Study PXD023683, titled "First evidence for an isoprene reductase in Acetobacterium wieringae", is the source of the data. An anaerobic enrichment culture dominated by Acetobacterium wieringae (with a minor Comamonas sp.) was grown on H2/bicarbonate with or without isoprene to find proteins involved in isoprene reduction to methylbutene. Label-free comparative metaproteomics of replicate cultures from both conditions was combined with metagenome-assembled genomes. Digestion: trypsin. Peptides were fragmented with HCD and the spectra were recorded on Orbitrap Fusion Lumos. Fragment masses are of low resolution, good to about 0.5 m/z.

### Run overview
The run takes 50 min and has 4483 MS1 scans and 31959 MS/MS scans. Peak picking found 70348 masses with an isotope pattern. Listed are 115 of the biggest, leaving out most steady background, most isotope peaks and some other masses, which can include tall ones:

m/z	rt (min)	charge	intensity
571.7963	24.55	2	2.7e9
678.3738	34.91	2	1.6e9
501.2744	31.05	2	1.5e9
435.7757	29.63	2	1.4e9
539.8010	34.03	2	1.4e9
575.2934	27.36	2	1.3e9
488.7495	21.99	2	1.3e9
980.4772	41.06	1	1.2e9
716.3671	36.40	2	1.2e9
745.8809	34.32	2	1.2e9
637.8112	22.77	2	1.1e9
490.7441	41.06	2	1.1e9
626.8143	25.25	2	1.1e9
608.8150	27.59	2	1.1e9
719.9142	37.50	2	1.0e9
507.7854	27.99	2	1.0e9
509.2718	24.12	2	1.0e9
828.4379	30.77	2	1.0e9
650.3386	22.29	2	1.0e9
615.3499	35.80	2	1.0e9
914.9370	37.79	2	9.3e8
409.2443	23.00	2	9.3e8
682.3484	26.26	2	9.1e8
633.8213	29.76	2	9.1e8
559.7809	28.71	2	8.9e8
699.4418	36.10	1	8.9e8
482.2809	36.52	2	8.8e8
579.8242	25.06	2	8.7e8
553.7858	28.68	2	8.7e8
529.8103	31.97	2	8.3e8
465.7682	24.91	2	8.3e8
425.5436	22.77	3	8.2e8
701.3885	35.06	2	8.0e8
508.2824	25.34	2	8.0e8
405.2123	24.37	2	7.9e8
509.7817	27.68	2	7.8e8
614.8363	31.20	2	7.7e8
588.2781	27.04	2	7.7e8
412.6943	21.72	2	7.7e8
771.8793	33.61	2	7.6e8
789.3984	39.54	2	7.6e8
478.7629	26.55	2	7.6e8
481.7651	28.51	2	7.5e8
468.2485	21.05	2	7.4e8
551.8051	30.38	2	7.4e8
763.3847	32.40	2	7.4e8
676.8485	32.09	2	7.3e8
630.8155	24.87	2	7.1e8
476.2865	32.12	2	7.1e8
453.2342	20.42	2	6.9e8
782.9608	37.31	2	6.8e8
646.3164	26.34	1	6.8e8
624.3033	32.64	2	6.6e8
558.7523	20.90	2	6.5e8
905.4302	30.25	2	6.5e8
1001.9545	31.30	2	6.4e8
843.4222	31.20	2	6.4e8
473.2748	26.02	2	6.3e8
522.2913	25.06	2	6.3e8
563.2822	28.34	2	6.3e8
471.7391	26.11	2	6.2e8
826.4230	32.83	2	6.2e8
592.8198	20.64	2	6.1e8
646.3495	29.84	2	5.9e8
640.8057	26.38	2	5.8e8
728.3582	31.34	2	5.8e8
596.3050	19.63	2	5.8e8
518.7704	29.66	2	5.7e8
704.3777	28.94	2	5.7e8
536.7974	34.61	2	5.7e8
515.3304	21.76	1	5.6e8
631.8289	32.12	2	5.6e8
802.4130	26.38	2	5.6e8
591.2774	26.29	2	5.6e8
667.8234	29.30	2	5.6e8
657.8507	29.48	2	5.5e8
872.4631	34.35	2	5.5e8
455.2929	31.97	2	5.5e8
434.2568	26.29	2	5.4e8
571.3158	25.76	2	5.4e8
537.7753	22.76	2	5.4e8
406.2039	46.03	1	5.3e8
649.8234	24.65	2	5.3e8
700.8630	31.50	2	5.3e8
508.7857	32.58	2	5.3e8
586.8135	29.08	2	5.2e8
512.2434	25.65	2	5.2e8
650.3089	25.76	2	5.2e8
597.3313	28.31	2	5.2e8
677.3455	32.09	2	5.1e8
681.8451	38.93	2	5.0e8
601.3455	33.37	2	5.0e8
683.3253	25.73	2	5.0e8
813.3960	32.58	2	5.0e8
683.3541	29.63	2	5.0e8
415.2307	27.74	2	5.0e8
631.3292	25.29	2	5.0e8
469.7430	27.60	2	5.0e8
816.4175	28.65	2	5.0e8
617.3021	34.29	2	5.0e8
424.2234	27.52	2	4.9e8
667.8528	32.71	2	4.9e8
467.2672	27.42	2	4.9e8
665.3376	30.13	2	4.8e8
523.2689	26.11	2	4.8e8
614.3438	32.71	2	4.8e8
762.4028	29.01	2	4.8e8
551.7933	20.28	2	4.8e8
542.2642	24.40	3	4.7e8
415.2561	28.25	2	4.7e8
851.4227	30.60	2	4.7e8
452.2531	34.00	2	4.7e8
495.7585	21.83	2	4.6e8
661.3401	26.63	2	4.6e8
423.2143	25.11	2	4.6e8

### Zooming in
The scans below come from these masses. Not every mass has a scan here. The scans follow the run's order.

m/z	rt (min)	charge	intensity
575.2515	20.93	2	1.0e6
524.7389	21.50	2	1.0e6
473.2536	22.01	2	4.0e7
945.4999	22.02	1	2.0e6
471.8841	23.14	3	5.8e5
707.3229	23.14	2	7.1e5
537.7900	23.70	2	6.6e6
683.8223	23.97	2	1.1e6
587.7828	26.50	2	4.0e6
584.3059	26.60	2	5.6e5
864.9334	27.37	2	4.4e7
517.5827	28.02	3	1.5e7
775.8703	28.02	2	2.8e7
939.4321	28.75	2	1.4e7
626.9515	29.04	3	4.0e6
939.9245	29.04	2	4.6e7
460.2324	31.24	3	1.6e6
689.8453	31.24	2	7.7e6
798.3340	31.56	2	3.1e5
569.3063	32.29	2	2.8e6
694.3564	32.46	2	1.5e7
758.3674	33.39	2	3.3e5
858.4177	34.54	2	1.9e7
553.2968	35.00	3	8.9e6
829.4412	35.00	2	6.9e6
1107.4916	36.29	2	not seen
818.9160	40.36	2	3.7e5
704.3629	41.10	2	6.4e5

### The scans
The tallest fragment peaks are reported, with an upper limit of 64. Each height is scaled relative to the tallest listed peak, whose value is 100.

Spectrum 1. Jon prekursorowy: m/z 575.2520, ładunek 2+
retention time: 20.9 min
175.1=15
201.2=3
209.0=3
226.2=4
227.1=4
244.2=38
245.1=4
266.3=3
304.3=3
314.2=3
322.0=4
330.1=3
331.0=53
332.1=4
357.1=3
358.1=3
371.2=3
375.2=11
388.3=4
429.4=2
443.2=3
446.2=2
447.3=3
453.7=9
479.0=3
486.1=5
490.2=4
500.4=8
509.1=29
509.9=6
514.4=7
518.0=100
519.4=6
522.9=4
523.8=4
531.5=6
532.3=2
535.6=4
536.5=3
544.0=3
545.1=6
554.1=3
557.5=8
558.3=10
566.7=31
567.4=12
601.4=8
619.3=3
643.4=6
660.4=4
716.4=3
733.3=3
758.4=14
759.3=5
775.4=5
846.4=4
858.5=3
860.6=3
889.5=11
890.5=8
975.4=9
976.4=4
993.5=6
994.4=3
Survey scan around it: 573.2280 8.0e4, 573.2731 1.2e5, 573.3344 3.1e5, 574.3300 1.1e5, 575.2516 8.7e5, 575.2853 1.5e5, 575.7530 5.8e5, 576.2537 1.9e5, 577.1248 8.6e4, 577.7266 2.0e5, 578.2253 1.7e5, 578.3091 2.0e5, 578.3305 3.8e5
Labelled peaks:
175.1: y1
660.4: y5
331.0: y5^2
775.4: y6
453.7: y7^2
518.0: y8^2
244.2: b2
375.2: b3
490.2: b4
619.3: b5
975.4: b8
514.4: y4-17
643.4: y5-17
758.4: y6-17
889.5: y7-17
226.2: b2-18
357.1: b3-18
601.4: b5-18
566.7: prec-18^2
759.3: y6-17 M+1
890.5: y7-17 M+1
976.4: b8 M+1
Rank 1: DQMDEAERR
Match confidence: confident

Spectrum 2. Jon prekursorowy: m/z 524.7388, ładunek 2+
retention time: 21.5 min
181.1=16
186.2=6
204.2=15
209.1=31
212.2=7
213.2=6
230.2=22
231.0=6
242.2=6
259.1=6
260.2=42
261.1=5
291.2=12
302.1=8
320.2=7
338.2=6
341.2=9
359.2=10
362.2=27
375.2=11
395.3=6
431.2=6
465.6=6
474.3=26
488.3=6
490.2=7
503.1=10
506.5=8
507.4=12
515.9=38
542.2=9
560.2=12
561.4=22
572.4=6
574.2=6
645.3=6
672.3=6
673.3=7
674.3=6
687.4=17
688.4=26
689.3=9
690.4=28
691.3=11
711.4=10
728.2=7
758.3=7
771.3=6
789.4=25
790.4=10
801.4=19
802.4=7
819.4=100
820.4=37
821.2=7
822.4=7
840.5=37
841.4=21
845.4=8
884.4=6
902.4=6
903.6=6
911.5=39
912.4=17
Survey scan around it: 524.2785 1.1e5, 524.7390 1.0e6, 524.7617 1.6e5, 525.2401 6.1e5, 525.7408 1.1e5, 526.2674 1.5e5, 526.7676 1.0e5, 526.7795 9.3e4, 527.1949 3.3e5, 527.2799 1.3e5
Labelled peaks:
204.2: y2
291.2: y3
362.2: y4
711.4: y7
840.5: y8
911.5: y9
209.1: b2
338.2: b3
572.4: b5
687.4: b6
758.3: b7
845.4: b8
902.4: b9
186.2: y2-18
320.2: b3-18
884.4: b9-18
181.1: a2
515.9: prec-18^2
841.4: y8 M+1
912.4: y9 M+1
Rank 1: HAESFDASGK
Match confidence: confident

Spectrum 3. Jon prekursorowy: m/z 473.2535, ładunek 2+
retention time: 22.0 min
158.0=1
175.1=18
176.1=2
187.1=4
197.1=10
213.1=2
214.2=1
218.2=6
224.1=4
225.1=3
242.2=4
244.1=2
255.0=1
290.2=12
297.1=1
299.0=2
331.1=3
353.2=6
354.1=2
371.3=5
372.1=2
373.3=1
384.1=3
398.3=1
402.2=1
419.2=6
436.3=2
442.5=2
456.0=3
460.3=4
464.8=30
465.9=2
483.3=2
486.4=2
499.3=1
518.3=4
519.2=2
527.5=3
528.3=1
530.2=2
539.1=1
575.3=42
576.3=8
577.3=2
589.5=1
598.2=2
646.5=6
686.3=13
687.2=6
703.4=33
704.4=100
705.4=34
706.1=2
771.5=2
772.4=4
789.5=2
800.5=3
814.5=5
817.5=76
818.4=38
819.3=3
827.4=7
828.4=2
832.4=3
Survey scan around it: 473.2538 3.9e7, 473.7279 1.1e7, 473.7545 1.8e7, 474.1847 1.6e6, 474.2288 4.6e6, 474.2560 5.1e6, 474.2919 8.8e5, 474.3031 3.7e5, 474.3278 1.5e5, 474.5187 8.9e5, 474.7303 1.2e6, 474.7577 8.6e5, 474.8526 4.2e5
Labelled peaks:
175.1: y1
290.2: y2
419.2: y3
518.3: y4
575.3: y5
704.4: y6
817.5: y7
242.2: b2
371.3: b3
527.5: b5
771.5: b7
686.3: y6-18
800.5: y7-17
224.1: b2-18
372.1: b3 M+1
576.3: y5 M+1
687.2: y6-18 M+1
705.4: y6 M+1
818.4: y7 M+1
Rank 1: KLEGVEDR
Match confidence: confident

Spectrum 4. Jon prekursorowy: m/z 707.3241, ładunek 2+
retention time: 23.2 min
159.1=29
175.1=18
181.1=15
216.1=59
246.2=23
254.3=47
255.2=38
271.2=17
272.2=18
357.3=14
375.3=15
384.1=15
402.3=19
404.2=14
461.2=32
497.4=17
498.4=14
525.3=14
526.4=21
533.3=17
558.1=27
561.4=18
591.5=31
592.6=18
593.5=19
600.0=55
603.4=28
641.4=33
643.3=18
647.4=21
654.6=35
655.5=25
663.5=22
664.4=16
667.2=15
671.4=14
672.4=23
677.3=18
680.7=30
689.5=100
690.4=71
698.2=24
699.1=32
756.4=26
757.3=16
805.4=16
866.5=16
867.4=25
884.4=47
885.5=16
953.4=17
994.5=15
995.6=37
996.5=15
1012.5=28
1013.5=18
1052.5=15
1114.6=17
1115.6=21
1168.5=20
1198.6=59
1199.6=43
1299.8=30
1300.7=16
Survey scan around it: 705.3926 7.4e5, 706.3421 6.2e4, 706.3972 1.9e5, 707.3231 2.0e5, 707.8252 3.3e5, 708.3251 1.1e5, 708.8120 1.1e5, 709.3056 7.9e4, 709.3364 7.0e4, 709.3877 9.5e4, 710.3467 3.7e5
Labelled peaks:
246.2: y2
375.3: y3
641.4: y5
756.4: y6
884.4: y7
1012.5: y8
1198.6: y9
600.0: y9^2
216.1: b2
402.3: b3
1168.5: b9
357.3: y3-18
866.5: y7-18
867.4: y7-17
994.5: y8-18
384.1: b3-18
698.2: prec-18^2
159.1: imm. W
757.3: y6 M+1
885.5: y7 M+1
1013.5: y8 M+1
1199.6: y9 M+1
Rank 1: SQWQQDHEEVK
Match confidence: confident

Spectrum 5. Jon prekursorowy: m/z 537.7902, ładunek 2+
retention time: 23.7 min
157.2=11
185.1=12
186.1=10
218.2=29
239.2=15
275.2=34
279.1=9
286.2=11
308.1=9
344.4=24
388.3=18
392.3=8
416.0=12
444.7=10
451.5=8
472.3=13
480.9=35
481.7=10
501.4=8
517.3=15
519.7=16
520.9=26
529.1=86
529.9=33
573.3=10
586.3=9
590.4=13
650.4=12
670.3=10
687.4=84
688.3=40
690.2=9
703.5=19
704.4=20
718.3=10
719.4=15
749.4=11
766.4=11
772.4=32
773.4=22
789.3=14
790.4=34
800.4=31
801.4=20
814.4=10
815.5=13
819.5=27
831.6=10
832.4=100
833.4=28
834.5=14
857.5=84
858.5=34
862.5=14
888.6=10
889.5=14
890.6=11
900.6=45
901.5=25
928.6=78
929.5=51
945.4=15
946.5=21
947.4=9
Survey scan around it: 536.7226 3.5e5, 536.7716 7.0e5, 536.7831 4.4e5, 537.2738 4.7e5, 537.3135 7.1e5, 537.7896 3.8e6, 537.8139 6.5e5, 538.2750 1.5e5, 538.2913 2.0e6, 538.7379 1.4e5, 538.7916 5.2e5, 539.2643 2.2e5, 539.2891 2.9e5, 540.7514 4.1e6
Labelled peaks:
218.2: y2
275.2: y3
388.3: y4
819.5: y8
573.3: b5
687.4: b6
800.4: b7
857.5: b8
928.6: b9
239.2: b2-17
670.3: b6-17
529.1: prec-18^2
688.3: b6 M+1
858.5: b8 M+1
929.5: b9 M+1
Rank 1: VREGMNIGAK
Match confidence: confident

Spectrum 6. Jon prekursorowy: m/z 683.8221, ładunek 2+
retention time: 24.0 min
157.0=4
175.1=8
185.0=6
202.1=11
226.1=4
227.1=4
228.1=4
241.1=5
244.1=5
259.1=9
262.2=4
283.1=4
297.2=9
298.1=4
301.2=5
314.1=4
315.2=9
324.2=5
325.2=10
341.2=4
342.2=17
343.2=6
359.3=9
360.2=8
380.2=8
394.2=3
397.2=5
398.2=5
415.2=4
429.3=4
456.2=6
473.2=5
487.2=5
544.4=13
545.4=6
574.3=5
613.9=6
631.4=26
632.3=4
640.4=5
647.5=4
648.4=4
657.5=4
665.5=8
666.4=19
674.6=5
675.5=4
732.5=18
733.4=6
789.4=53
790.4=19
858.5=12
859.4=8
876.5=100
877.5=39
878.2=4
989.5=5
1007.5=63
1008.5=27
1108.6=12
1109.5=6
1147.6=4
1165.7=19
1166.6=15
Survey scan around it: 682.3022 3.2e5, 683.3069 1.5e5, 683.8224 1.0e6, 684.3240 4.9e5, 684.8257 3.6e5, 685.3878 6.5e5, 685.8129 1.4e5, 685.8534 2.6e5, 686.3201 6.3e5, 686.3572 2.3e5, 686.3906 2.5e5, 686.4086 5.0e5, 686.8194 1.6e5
Labelled peaks:
175.1: y1
359.3: y3
487.2: y4
544.4: y5
631.4: y6
732.5: y7
789.4: y8
876.5: y9
1007.5: y10
1108.6: y11
1165.7: y12
640.4: y13^2
202.1: b2
259.1: b3
360.2: b4
858.5: y9-18
989.5: y10-18
1147.6: y12-18
241.1: b3-18
473.2: b5-18
342.2: b4-18 or y3-17
545.4: y5 M+1
632.3: y6 M+1
733.4: y7 M+1
790.4: y8 M+1
877.5: y9 M+1
1109.5: y11 M+1
1166.6: y12 M+1
Rank 1: SNGTMSGTSGQALR
Match confidence: confident

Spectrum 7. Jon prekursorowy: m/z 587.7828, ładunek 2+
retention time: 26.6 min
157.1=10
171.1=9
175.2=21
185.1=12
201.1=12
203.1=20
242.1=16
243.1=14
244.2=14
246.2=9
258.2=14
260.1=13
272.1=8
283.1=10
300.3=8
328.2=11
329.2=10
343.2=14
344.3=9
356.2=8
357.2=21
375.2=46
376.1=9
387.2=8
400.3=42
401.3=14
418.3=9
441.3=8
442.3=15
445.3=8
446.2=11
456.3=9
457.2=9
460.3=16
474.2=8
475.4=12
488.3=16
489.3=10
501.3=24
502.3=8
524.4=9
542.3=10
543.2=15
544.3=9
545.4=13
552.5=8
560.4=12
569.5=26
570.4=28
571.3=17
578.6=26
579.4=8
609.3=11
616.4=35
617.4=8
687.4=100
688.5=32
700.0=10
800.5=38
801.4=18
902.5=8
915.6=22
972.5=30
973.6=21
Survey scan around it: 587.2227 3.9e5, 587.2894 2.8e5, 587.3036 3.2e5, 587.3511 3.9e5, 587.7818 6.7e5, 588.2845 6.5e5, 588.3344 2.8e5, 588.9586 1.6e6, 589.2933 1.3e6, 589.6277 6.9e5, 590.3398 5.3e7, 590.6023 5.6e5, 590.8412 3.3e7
Labelled peaks:
246.2: y2
375.2: y3
446.2: y4
687.4: y6
972.5: y9
203.1: b2
300.3: b3
357.2: b4
488.3: b5
616.4: b6
800.5: b8
185.1: b2-18
272.1: a3
175.2: y1 or a2
376.1: y3 M+1
617.4: b6 M+1
688.5: y6 M+1
973.6: y9 M+1
Rank 1: DSPGMQIAEAR
Match confidence: probable

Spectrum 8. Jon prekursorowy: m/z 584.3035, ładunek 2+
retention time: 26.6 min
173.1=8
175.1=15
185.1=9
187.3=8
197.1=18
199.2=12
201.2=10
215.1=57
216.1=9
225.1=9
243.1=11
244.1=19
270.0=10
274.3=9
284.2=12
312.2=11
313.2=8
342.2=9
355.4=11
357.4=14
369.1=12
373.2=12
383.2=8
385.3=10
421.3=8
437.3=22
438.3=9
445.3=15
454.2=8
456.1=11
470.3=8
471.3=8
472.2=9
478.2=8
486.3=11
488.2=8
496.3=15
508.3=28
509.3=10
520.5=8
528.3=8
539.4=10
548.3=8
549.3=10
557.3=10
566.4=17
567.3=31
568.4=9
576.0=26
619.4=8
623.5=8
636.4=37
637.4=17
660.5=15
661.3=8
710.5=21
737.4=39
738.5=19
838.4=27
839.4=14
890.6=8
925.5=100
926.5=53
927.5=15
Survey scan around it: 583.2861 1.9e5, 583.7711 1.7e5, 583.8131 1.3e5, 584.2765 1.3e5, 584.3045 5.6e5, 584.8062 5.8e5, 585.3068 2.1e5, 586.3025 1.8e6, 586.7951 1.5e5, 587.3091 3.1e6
Labelled peaks:
175.1: y1
274.3: y2
437.3: y3
508.3: y4
636.4: y5
737.4: y6
838.4: y7
925.5: y8
243.1: b2
619.4: y5-17
454.2: y8-18^2
225.1: b2-18
312.2: b3-18
215.1: a2
438.3: y3 M+1
509.3: y4 M+1
637.4: y5 M+1
738.5: y6 M+1
839.4: y7 M+1
926.5: y8 M+1
Rank 1: EISTTQAYVR
Match confidence: confident

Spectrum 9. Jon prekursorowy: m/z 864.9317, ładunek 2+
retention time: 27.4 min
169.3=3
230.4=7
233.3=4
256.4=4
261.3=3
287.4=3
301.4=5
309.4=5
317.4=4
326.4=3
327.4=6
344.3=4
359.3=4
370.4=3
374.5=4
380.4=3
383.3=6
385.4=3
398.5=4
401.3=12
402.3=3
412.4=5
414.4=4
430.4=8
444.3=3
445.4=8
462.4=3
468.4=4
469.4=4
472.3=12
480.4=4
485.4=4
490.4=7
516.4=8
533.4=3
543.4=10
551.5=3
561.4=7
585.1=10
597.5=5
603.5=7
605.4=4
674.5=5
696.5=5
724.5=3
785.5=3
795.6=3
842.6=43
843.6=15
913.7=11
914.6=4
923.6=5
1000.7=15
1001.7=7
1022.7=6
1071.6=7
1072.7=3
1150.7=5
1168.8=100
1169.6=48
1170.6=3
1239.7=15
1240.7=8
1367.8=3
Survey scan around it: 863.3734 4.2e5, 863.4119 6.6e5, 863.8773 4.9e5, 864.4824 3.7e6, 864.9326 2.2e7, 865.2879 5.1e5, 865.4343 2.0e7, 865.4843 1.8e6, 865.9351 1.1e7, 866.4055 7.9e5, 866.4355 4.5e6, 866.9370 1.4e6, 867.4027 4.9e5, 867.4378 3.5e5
Labelled peaks:
317.4: y3
374.5: y4
445.4: y5
516.4: y6
603.5: y7
674.5: y8
842.6: y10
913.7: y11
1000.7: y12
1071.6: y13
1168.8: y14
585.1: y14^2
1239.7: y15
1367.8: y17
261.3: b2
490.4: b5
561.4: b6
1150.7: y14-18
344.3: b3-18
401.3: b4-18
472.3: b5-18
543.4: b6-18
233.3: a2
462.4: a5
533.4: a6
402.3: b4-18 M+1
843.6: y10 M+1
914.6: y11 M+1
1001.7: y12 M+1
1072.7: y13 M+1
1169.6: y14 M+1
1240.7: y15 M+1
Rank 1: EMTGAAPASAPAASAAGAVK
Match confidence: confident

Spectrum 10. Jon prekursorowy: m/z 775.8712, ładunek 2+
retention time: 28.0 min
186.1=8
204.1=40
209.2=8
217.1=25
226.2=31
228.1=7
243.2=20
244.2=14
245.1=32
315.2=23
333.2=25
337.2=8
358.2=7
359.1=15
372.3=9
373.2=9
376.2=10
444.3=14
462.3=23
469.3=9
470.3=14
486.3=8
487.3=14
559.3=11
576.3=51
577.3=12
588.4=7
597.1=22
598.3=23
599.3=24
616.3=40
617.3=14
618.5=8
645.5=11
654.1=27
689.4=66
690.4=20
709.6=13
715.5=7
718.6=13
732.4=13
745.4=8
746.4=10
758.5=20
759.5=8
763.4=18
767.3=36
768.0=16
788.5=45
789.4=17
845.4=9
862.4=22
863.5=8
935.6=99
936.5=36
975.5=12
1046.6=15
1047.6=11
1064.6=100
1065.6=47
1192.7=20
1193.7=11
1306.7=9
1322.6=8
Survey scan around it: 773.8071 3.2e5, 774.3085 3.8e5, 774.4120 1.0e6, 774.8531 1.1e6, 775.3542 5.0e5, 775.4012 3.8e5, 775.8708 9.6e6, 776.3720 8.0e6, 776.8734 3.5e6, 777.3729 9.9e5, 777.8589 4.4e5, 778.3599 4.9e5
Labelled peaks:
204.1: y2
333.2: y3
462.3: y4
576.3: y5
689.4: y6
788.5: y7
935.6: y8
1064.6: y9
1192.7: y10
597.1: y10^2
1306.7: y11
654.1: y11^2
718.6: y12^2
245.1: b2
359.1: b3
487.3: b4
616.3: b5
763.4: b6
862.4: b7
975.5: b8
186.1: y2-18
315.2: y3-18
444.3: y4-18
559.3: y5-17
1046.6: y9-18
228.1: b2-17
469.3: b4-18
470.3: b4-17
598.3: b5-18
599.3: b5-17
745.4: b6-18
746.4: b6-17
845.4: b7-17
217.1: a2
588.4: a5
767.3: prec-18^2
577.3: y5 M+1
617.3: b5 M+1
690.4: y6 M+1
789.4: y7 M+1
863.5: b7 M+1
936.5: y8 M+1
1065.6: y9 M+1
1193.7: y10 M+1
Rank 1: DENKEFVLNEEGK
Match confidence: confident

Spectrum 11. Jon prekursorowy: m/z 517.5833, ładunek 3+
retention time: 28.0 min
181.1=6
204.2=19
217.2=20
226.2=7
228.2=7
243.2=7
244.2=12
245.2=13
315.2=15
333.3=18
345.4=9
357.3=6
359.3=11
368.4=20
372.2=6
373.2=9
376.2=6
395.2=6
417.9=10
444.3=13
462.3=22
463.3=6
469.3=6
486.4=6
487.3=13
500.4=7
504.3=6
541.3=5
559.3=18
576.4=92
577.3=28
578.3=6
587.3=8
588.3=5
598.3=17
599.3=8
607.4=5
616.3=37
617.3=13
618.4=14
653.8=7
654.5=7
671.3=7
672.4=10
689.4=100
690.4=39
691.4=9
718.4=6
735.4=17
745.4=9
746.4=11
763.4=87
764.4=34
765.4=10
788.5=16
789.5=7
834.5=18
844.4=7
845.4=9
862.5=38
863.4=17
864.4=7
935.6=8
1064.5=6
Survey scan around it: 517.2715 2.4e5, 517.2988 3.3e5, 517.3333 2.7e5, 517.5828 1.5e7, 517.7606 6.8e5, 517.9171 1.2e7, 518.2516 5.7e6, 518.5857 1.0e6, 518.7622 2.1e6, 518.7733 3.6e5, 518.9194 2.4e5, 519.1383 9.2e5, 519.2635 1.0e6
The same neutral mass as scan 10, at another charge and at about the same time. Recurring here: scan 10's y3, y4, y5, y6, y7, y8, y9 and y12^2.
Labelled peaks:
204.2: y2
333.3: y3
462.3: y4
576.4: y5
689.4: y6
345.4: y6^2
788.5: y7
935.6: y8
1064.5: y9
718.4: y12^2
245.2: b2
359.3: b3
487.3: b4
244.2: b4^2
616.3: b5
763.4: b6
862.5: b7
315.2: y3-18
444.3: y4-18
559.3: y5-17
672.4: y6-17
469.3: b4-18
598.3: b5-18
745.4: b6-18
746.4: b6-17
373.2: b6-18^2
844.4: b7-18
845.4: b7-17
217.2: a2
463.3: y4 M+1
577.3: y5 M+1
617.3: b5 M+1
690.4: y6 M+1
764.4: b6 M+1
789.5: y7 M+1
863.4: b7 M+1
Rank 1: DENKEFVLNEEGK
Match confidence: confident

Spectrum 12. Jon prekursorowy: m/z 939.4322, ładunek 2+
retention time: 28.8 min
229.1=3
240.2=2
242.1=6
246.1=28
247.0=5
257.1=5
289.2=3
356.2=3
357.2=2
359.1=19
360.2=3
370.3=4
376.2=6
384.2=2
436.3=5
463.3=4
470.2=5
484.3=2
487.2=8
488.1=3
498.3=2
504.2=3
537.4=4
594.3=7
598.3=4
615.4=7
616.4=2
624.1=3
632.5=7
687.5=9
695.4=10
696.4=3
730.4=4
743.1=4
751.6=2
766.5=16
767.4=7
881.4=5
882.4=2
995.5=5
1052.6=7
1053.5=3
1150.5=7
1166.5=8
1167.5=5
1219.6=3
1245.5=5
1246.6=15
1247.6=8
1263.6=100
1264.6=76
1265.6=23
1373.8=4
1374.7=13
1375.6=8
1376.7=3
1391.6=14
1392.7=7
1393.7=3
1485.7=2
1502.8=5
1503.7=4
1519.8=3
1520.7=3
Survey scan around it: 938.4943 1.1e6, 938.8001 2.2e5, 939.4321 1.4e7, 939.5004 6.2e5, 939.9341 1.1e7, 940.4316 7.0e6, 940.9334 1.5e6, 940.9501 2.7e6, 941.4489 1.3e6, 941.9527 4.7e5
Labelled peaks:
289.2: y2
436.3: y3
537.4: y4
594.3: y5
695.4: y6
766.5: y7
881.4: y8
995.5: y9
498.3: y9^2
1052.6: y10
1166.5: y11
1263.6: y12
632.5: y12^2
1391.6: y13
1519.8: y14
246.1: b2
359.1: b3
487.2: b4
615.4: b5
1245.5: y12-18
1246.6: y12-17
1374.7: y13-17
687.5: y13-18^2
1502.8: y14-17
229.1: b2-17
470.2: b4-17
598.3: b5-17
360.2: b3 M+1
488.1: b4 M+1
616.4: b5 M+1
767.4: y7 M+1
882.4: y8 M+1
1053.5: y10 M+1
1167.5: y11 M+1
1247.6: y12-17 M+1
1264.6: y12 M+1
1375.6: y13-17 M+1
1392.7: y13 M+1
1503.7: y14-17 M+1
1520.7: y14 M+1
Rank 1: MNLQQPNGNDATGTFNR
Match confidence: confident

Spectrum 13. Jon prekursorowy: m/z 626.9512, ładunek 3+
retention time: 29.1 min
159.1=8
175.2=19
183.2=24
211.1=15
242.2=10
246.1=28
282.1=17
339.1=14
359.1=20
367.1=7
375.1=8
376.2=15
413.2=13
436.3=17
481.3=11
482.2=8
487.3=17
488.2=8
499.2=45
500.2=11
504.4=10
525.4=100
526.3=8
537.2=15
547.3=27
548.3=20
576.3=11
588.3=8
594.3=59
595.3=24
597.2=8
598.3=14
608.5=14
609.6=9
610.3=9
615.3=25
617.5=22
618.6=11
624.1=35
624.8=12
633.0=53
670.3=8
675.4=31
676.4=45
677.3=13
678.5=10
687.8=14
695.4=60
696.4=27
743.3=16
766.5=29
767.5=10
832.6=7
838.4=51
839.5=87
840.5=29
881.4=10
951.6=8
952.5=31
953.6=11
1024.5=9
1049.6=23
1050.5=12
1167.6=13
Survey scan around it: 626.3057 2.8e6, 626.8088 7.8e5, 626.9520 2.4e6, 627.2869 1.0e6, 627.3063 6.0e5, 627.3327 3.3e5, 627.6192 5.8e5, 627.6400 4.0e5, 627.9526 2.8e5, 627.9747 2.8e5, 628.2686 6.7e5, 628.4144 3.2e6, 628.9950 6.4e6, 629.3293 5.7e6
Relative to scan 12, this peptide measures about 0.98 Da heavier. The peaks in common include scan 12's b4, b5, y3, y4, y5, y6, y7 and y8.
Labelled peaks:
175.2: y1
436.3: y3
537.2: y4
594.3: y5
695.4: y6
766.5: y7
881.4: y8
1167.6: y11
633.0: y12^2
246.1: b2
359.1: b3
487.3: b4
615.3: b5
576.3: y5-18
598.3: b5-17
595.3: y5 M+1
696.4: y6 M+1
767.5: y7 M+1
Rank 1: MNLQQPN(+0.98)GNDATGTFNR
Match confidence: probable
Not ruled out: MNLQQPNGN(+0.98)DATGTFNR, unlikely
The peaks do not settle the modification site.

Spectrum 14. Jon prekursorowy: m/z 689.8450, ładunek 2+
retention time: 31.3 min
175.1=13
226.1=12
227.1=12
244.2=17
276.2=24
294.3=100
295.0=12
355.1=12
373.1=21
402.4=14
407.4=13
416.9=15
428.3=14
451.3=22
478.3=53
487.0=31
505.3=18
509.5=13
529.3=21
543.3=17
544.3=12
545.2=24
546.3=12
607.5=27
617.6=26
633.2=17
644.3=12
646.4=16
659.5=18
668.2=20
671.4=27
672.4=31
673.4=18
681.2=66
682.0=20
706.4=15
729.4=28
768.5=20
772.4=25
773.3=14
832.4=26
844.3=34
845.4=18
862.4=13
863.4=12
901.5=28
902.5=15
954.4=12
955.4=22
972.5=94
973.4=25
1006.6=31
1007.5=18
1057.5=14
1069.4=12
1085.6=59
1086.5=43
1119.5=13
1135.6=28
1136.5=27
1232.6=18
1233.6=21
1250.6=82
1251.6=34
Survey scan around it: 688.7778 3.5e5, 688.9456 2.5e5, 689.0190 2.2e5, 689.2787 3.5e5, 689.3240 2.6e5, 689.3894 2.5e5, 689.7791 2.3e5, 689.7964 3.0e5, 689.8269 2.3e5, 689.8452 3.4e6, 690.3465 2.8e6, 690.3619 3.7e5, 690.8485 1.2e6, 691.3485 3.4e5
Labelled peaks:
294.3: y2
407.4: y3
478.3: y4
607.5: y5
706.4: y6
1006.6: y9
1135.6: y10
1250.6: y11
244.2: b2
373.1: b3
545.2: b5
772.4: b7
901.5: b8
972.5: b9
487.0: b9^2
1085.6: b10
543.3: b10^2
1232.6: b11
276.2: y2-18
226.1: b2-18
355.1: b3-18
954.4: b9-18
955.4: b9-17
681.2: prec-18^2
773.3: b7 M+1
902.5: b8 M+1
973.4: b9 M+1
1007.5: y9 M+1
1086.5: b10 M+1
1251.6: y11 M+1
Rank 1: KDEGDQVEAIFK
Match confidence: confident

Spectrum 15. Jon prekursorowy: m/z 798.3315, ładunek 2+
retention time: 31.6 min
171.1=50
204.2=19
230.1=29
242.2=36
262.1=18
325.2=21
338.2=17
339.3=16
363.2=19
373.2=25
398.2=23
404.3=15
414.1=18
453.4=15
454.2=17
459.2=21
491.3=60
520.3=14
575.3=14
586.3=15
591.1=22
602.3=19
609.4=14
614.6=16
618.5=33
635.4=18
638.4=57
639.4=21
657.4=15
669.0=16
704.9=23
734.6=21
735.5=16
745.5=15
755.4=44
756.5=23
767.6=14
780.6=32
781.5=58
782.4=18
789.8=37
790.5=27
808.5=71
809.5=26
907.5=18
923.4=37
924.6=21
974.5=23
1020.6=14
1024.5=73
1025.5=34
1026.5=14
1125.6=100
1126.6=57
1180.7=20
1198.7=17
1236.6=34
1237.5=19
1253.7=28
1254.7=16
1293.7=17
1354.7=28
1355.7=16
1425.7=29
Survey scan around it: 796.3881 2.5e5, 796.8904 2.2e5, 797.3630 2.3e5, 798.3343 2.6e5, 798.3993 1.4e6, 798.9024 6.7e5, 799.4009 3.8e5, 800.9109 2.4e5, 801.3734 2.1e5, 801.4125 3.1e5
Labelled peaks: no ion series assigned
Rank 1: unassigned

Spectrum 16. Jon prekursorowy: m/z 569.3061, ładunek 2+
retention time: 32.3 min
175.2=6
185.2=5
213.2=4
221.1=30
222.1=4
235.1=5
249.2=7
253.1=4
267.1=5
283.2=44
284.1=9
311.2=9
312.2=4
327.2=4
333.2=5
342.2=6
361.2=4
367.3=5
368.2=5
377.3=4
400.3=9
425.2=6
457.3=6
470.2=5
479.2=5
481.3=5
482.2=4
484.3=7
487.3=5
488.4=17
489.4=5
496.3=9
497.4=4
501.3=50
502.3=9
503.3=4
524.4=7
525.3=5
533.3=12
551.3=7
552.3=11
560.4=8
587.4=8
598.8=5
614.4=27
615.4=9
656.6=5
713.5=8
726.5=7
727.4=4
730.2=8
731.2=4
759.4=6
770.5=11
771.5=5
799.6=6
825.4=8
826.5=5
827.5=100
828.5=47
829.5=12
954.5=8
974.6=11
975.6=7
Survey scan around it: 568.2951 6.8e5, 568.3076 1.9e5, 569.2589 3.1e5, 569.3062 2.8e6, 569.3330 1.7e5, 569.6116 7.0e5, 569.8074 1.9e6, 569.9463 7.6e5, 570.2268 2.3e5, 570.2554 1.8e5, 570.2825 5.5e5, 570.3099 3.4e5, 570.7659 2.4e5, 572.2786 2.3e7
Labelled peaks:
175.2: y1
501.3: y4
614.4: y5
713.5: y6
770.5: y7
827.5: y8
974.6: y9
311.2: b2
368.2: b3
425.2: b4
524.4: b5
484.3: y4-17
283.2: a2
496.3: a5
502.3: y4 M+1
615.4: y5 M+1
771.5: y7 M+1
828.5: y8 M+1
975.6: y9 M+1
Rank 1: YFGGVIPTQR
Match confidence: confident

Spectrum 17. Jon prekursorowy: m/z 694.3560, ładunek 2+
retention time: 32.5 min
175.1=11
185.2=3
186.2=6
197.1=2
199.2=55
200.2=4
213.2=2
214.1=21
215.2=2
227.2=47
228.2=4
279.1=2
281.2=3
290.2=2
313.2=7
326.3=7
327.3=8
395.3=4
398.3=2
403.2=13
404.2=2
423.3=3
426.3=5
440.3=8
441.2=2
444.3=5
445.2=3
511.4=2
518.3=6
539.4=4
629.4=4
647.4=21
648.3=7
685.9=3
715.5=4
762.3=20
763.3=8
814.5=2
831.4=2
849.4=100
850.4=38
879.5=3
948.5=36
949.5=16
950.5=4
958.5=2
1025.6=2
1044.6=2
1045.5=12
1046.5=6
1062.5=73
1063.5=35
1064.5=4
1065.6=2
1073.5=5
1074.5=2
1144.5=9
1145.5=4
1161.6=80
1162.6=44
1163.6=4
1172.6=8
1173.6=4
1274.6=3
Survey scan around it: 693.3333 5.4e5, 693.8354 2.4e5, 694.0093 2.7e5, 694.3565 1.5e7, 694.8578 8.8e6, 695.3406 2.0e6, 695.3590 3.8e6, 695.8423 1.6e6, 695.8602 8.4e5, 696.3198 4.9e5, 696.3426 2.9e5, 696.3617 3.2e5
Labelled peaks:
175.1: y1
290.2: y2
403.2: y3
518.3: y4
647.4: y5
762.3: y6
849.4: y7
948.5: y8
1062.5: y9
1161.6: y10
1274.6: y11
227.2: b2
326.3: b3
440.3: b4
539.4: b5
629.4: y5-18
831.4: y7-18
1044.6: y9-18
1045.5: y9-17
1144.5: y10-17
423.3: b4-17
199.2: a2
511.4: a5
404.2: y3 M+1
441.2: b4 M+1
648.3: y5 M+1
763.3: y6 M+1
850.4: y7 M+1
949.5: y8 M+1
1046.5: y9-17 M+1
1063.5: y9 M+1
1145.5: y10-17 M+1
1162.6: y10 M+1
Rank 1: LIVNVSDEDLDR
Match confidence: confident

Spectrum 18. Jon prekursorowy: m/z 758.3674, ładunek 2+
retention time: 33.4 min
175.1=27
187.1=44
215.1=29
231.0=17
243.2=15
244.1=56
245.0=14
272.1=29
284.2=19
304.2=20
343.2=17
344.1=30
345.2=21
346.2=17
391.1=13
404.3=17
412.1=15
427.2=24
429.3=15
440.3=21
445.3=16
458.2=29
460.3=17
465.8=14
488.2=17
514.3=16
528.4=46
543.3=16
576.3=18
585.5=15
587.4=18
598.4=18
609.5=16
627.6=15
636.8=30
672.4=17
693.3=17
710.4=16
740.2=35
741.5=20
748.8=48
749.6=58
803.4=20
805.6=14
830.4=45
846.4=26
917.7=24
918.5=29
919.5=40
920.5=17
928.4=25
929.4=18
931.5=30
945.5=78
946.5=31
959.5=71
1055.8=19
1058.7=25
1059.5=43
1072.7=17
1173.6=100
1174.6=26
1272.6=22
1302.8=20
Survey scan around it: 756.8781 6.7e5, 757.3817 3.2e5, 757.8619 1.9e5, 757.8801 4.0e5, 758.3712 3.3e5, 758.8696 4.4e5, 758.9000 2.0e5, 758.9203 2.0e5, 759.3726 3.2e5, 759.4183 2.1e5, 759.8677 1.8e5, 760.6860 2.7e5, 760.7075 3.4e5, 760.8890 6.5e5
Labelled peaks:
175.1: y1
304.2: y2
830.4: y8
945.5: y9
1173.6: y11
1272.6: y12
636.8: y12^2
187.1: b2
244.1: b3
343.2: b4
458.2: b5
928.4: y9-17
543.3: a6
587.4: y5 or y11^2
749.6: prec-18^2
946.5: y9 M+1
1174.6: y11 M+1
Rank 1: DAGVDIDAGDALVER
Match confidence: confident

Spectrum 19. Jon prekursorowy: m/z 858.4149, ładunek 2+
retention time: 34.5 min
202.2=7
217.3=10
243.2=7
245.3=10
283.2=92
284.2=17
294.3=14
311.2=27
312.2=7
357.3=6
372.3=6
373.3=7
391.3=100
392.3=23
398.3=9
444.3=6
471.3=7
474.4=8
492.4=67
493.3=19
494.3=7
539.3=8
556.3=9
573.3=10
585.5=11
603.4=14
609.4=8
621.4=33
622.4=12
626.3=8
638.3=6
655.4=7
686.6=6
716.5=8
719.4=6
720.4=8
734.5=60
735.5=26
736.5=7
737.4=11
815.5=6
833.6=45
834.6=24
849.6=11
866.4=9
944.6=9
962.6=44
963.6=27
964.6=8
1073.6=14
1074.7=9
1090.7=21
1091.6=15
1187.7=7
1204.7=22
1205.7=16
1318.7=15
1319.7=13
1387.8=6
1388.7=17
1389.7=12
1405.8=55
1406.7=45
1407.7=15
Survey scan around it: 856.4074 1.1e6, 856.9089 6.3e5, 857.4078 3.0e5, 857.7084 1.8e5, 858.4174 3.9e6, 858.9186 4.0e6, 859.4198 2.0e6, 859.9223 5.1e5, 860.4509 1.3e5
Labelled peaks:
294.3: y2
391.3: y3
492.4: y4
621.4: y5
734.5: y6
833.6: y7
962.6: y8
1090.7: y9
1204.7: y10
1318.7: y11
1405.8: y12
311.2: b2
398.3: b3
626.3: b5
373.3: y3-18
474.4: y4-18
716.5: y6-18
815.5: y7-18
944.6: y8-18
1073.6: y9-17
1187.7: y10-17
1387.8: y12-18
1388.7: y12-17
609.4: b5-17
737.4: b6-17
866.4: b7-17
283.2: a2
849.6: prec-18^2
392.3: y3 M+1
493.3: y4 M+1
622.4: y5 M+1
735.5: y6 M+1
834.6: y7 M+1
963.6: y8 M+1
1074.7: y9-17 M+1
1091.6: y9 M+1
1205.7: y10 M+1
1319.7: y11 M+1
1389.7: y12-17 M+1
1406.7: y12 M+1
Rank 1: FYSNNQEVLETPFK
Match confidence: confident

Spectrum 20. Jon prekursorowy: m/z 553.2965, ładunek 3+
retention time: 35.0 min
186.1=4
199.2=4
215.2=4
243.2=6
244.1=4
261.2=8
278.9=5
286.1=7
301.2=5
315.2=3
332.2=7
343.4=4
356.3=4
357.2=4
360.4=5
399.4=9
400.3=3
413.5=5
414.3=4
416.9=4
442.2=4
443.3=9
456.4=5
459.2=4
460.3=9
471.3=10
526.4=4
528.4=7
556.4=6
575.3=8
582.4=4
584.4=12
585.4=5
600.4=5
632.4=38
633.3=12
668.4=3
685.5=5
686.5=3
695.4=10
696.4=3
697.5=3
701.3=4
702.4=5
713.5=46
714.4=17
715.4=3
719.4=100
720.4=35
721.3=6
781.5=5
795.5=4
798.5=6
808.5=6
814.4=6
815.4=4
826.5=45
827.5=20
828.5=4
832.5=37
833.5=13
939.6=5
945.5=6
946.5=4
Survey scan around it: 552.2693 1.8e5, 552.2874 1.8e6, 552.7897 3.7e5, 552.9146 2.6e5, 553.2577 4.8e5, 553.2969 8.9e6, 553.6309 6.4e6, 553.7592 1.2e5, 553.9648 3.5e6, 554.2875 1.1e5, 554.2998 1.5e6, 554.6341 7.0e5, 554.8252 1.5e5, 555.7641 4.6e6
Labelled peaks:
261.2: y2
332.2: y3
460.3: y4
575.3: y5
632.4: y6
719.4: y7
832.5: y8
416.9: y8^2
945.5: y9
186.1: b2
301.2: b3
471.3: b5
584.4: b6
713.5: b7
826.5: b8
939.6: b9
243.2: y2-18
315.2: y3-17
442.2: y4-18
701.3: y7-18
695.4: b7-18
808.5: b8-18
443.3: a5 or y4-17
633.3: y6 M+1
714.4: b7 M+1
720.4: y7 M+1
827.5: b8 M+1
833.5: y8 M+1
946.5: y9 M+1
Rank 1: GKDGLIEILSGDQANK
Match confidence: confident

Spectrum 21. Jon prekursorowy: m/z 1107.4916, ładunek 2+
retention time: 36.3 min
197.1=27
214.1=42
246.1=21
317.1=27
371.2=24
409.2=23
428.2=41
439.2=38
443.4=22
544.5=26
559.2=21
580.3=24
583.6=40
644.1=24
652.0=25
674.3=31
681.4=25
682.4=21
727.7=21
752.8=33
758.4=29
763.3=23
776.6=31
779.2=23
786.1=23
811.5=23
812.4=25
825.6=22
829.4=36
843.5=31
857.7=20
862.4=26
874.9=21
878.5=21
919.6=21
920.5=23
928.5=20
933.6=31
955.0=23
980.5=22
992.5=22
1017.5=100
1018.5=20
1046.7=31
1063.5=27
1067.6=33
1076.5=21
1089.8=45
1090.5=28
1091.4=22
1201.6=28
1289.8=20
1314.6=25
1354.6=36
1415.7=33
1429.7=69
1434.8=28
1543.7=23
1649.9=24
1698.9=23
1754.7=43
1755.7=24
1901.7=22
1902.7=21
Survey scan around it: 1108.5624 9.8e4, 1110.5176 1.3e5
Labelled peaks:
246.1: y2
317.1: y3
674.3: y6
1354.6: y11
1754.7: y15
1901.7: y16
214.1: b2
428.2: y4-18
811.5: y14-18^2
197.1: b2-17
1755.7: y15 M+1
1902.7: y16 M+1
Rank 1: NVVFN(+0.98)GNNYSDEWVEEAAR
Match confidence: possible
Not ruled out: NVVFNGNN(+0.98)YSDEWVEEAAR, unlikely; NVVFNGN(+0.98)NYSDEWVEEAAR, unlikely
The peaks do not settle the modification site.

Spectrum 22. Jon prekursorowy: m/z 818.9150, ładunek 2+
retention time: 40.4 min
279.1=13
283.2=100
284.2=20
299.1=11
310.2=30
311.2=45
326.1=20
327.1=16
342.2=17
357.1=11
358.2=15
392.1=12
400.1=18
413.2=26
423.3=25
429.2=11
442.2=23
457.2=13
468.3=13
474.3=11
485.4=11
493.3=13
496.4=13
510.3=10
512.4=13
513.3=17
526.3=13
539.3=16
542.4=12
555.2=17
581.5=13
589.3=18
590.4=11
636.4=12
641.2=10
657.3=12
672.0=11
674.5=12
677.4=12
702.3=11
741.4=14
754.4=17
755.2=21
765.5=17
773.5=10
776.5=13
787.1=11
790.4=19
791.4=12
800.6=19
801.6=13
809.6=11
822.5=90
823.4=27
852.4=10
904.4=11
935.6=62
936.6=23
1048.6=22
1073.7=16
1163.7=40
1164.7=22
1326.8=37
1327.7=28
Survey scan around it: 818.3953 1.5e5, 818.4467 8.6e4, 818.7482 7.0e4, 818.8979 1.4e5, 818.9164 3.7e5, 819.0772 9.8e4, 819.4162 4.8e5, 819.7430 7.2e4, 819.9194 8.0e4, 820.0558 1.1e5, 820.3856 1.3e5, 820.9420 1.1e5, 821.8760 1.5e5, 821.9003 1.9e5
Labelled peaks:
310.2: y2
423.3: y3
636.4: y5
765.5: y6
822.5: y7
935.6: y8
468.3: y8^2
1048.6: y9
1163.7: y10
1326.8: y11
311.2: b2
474.3: b3
589.3: b4
702.3: b5
283.2: a2
823.4: y7 M+1
936.6: y8 M+1
1164.7: y10 M+1
Rank 1: FYYDLLGENVLYK
Match confidence: confident

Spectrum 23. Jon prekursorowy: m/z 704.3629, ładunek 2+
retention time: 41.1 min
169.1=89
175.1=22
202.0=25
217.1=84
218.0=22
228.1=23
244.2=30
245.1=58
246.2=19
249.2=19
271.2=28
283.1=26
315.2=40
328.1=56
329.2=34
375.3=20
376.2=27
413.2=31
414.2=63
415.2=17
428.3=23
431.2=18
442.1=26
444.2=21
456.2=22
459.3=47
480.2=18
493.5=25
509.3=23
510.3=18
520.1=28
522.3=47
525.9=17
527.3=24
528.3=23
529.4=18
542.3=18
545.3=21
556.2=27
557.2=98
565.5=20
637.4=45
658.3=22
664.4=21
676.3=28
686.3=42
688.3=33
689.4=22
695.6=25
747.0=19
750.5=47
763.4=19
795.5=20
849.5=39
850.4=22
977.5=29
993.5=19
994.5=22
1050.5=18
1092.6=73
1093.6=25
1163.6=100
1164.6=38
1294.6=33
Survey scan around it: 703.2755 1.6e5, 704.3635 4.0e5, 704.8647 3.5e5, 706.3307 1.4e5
Labelled peaks:
375.3: y3
522.3: y4
637.4: y5
750.5: y6
849.5: y7
977.5: y8
1092.6: y9
1163.6: y10
1294.6: y11
245.1: b2
431.2: b4
658.3: b6
413.2: b4-18
542.3: b5-17
217.1: a2
695.6: prec-18^2
850.4: y7 M+1
1093.6: y9 M+1
1164.6: y10 M+1
Rank 1: LMADQVIDFLDK
Match confidence: confident

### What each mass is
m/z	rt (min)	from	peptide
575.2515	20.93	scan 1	DQMDEAERR
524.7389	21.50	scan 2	HAESFDASGK
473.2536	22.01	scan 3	KLEGVEDR
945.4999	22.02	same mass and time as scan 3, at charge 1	KLEGVEDR
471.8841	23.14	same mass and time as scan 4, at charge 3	SQWQQDHEEVK
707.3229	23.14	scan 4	SQWQQDHEEVK
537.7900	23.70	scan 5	VREGMNIGAK
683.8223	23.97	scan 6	SNGTMSGTSGQALR
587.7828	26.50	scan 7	DSPGMQIAEAR
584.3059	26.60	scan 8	EISTTQAYVR
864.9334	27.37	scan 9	EMTGAAPASAPAASAAGAVK
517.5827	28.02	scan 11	DENKEFVLNEEGK
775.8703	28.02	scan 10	DENKEFVLNEEGK
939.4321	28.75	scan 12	MNLQQPNGNDATGTFNR
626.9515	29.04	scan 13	MNLQQPN(+0.98)GNDATGTFNR (site uncertain)
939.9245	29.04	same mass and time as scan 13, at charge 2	MNLQQPN(+0.98)GNDATGTFNR (site uncertain)
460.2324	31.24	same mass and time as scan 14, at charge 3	KDEGDQVEAIFK
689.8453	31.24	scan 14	KDEGDQVEAIFK
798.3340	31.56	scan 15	unknown
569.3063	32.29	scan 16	YFGGVIPTQR
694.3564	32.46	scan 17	LIVNVSDEDLDR
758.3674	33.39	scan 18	DAGVDIDAGDALVER
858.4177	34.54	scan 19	FYSNNQEVLETPFK
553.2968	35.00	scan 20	GKDGLIEILSGDQANK
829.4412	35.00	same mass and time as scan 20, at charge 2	GKDGLIEILSGDQANK
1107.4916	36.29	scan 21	NVVFN(+0.98)GNNYSDEWVEEAAR (uncertain)
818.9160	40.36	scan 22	FYYDLLGENVLYK
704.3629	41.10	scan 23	LMADQVIDFLDK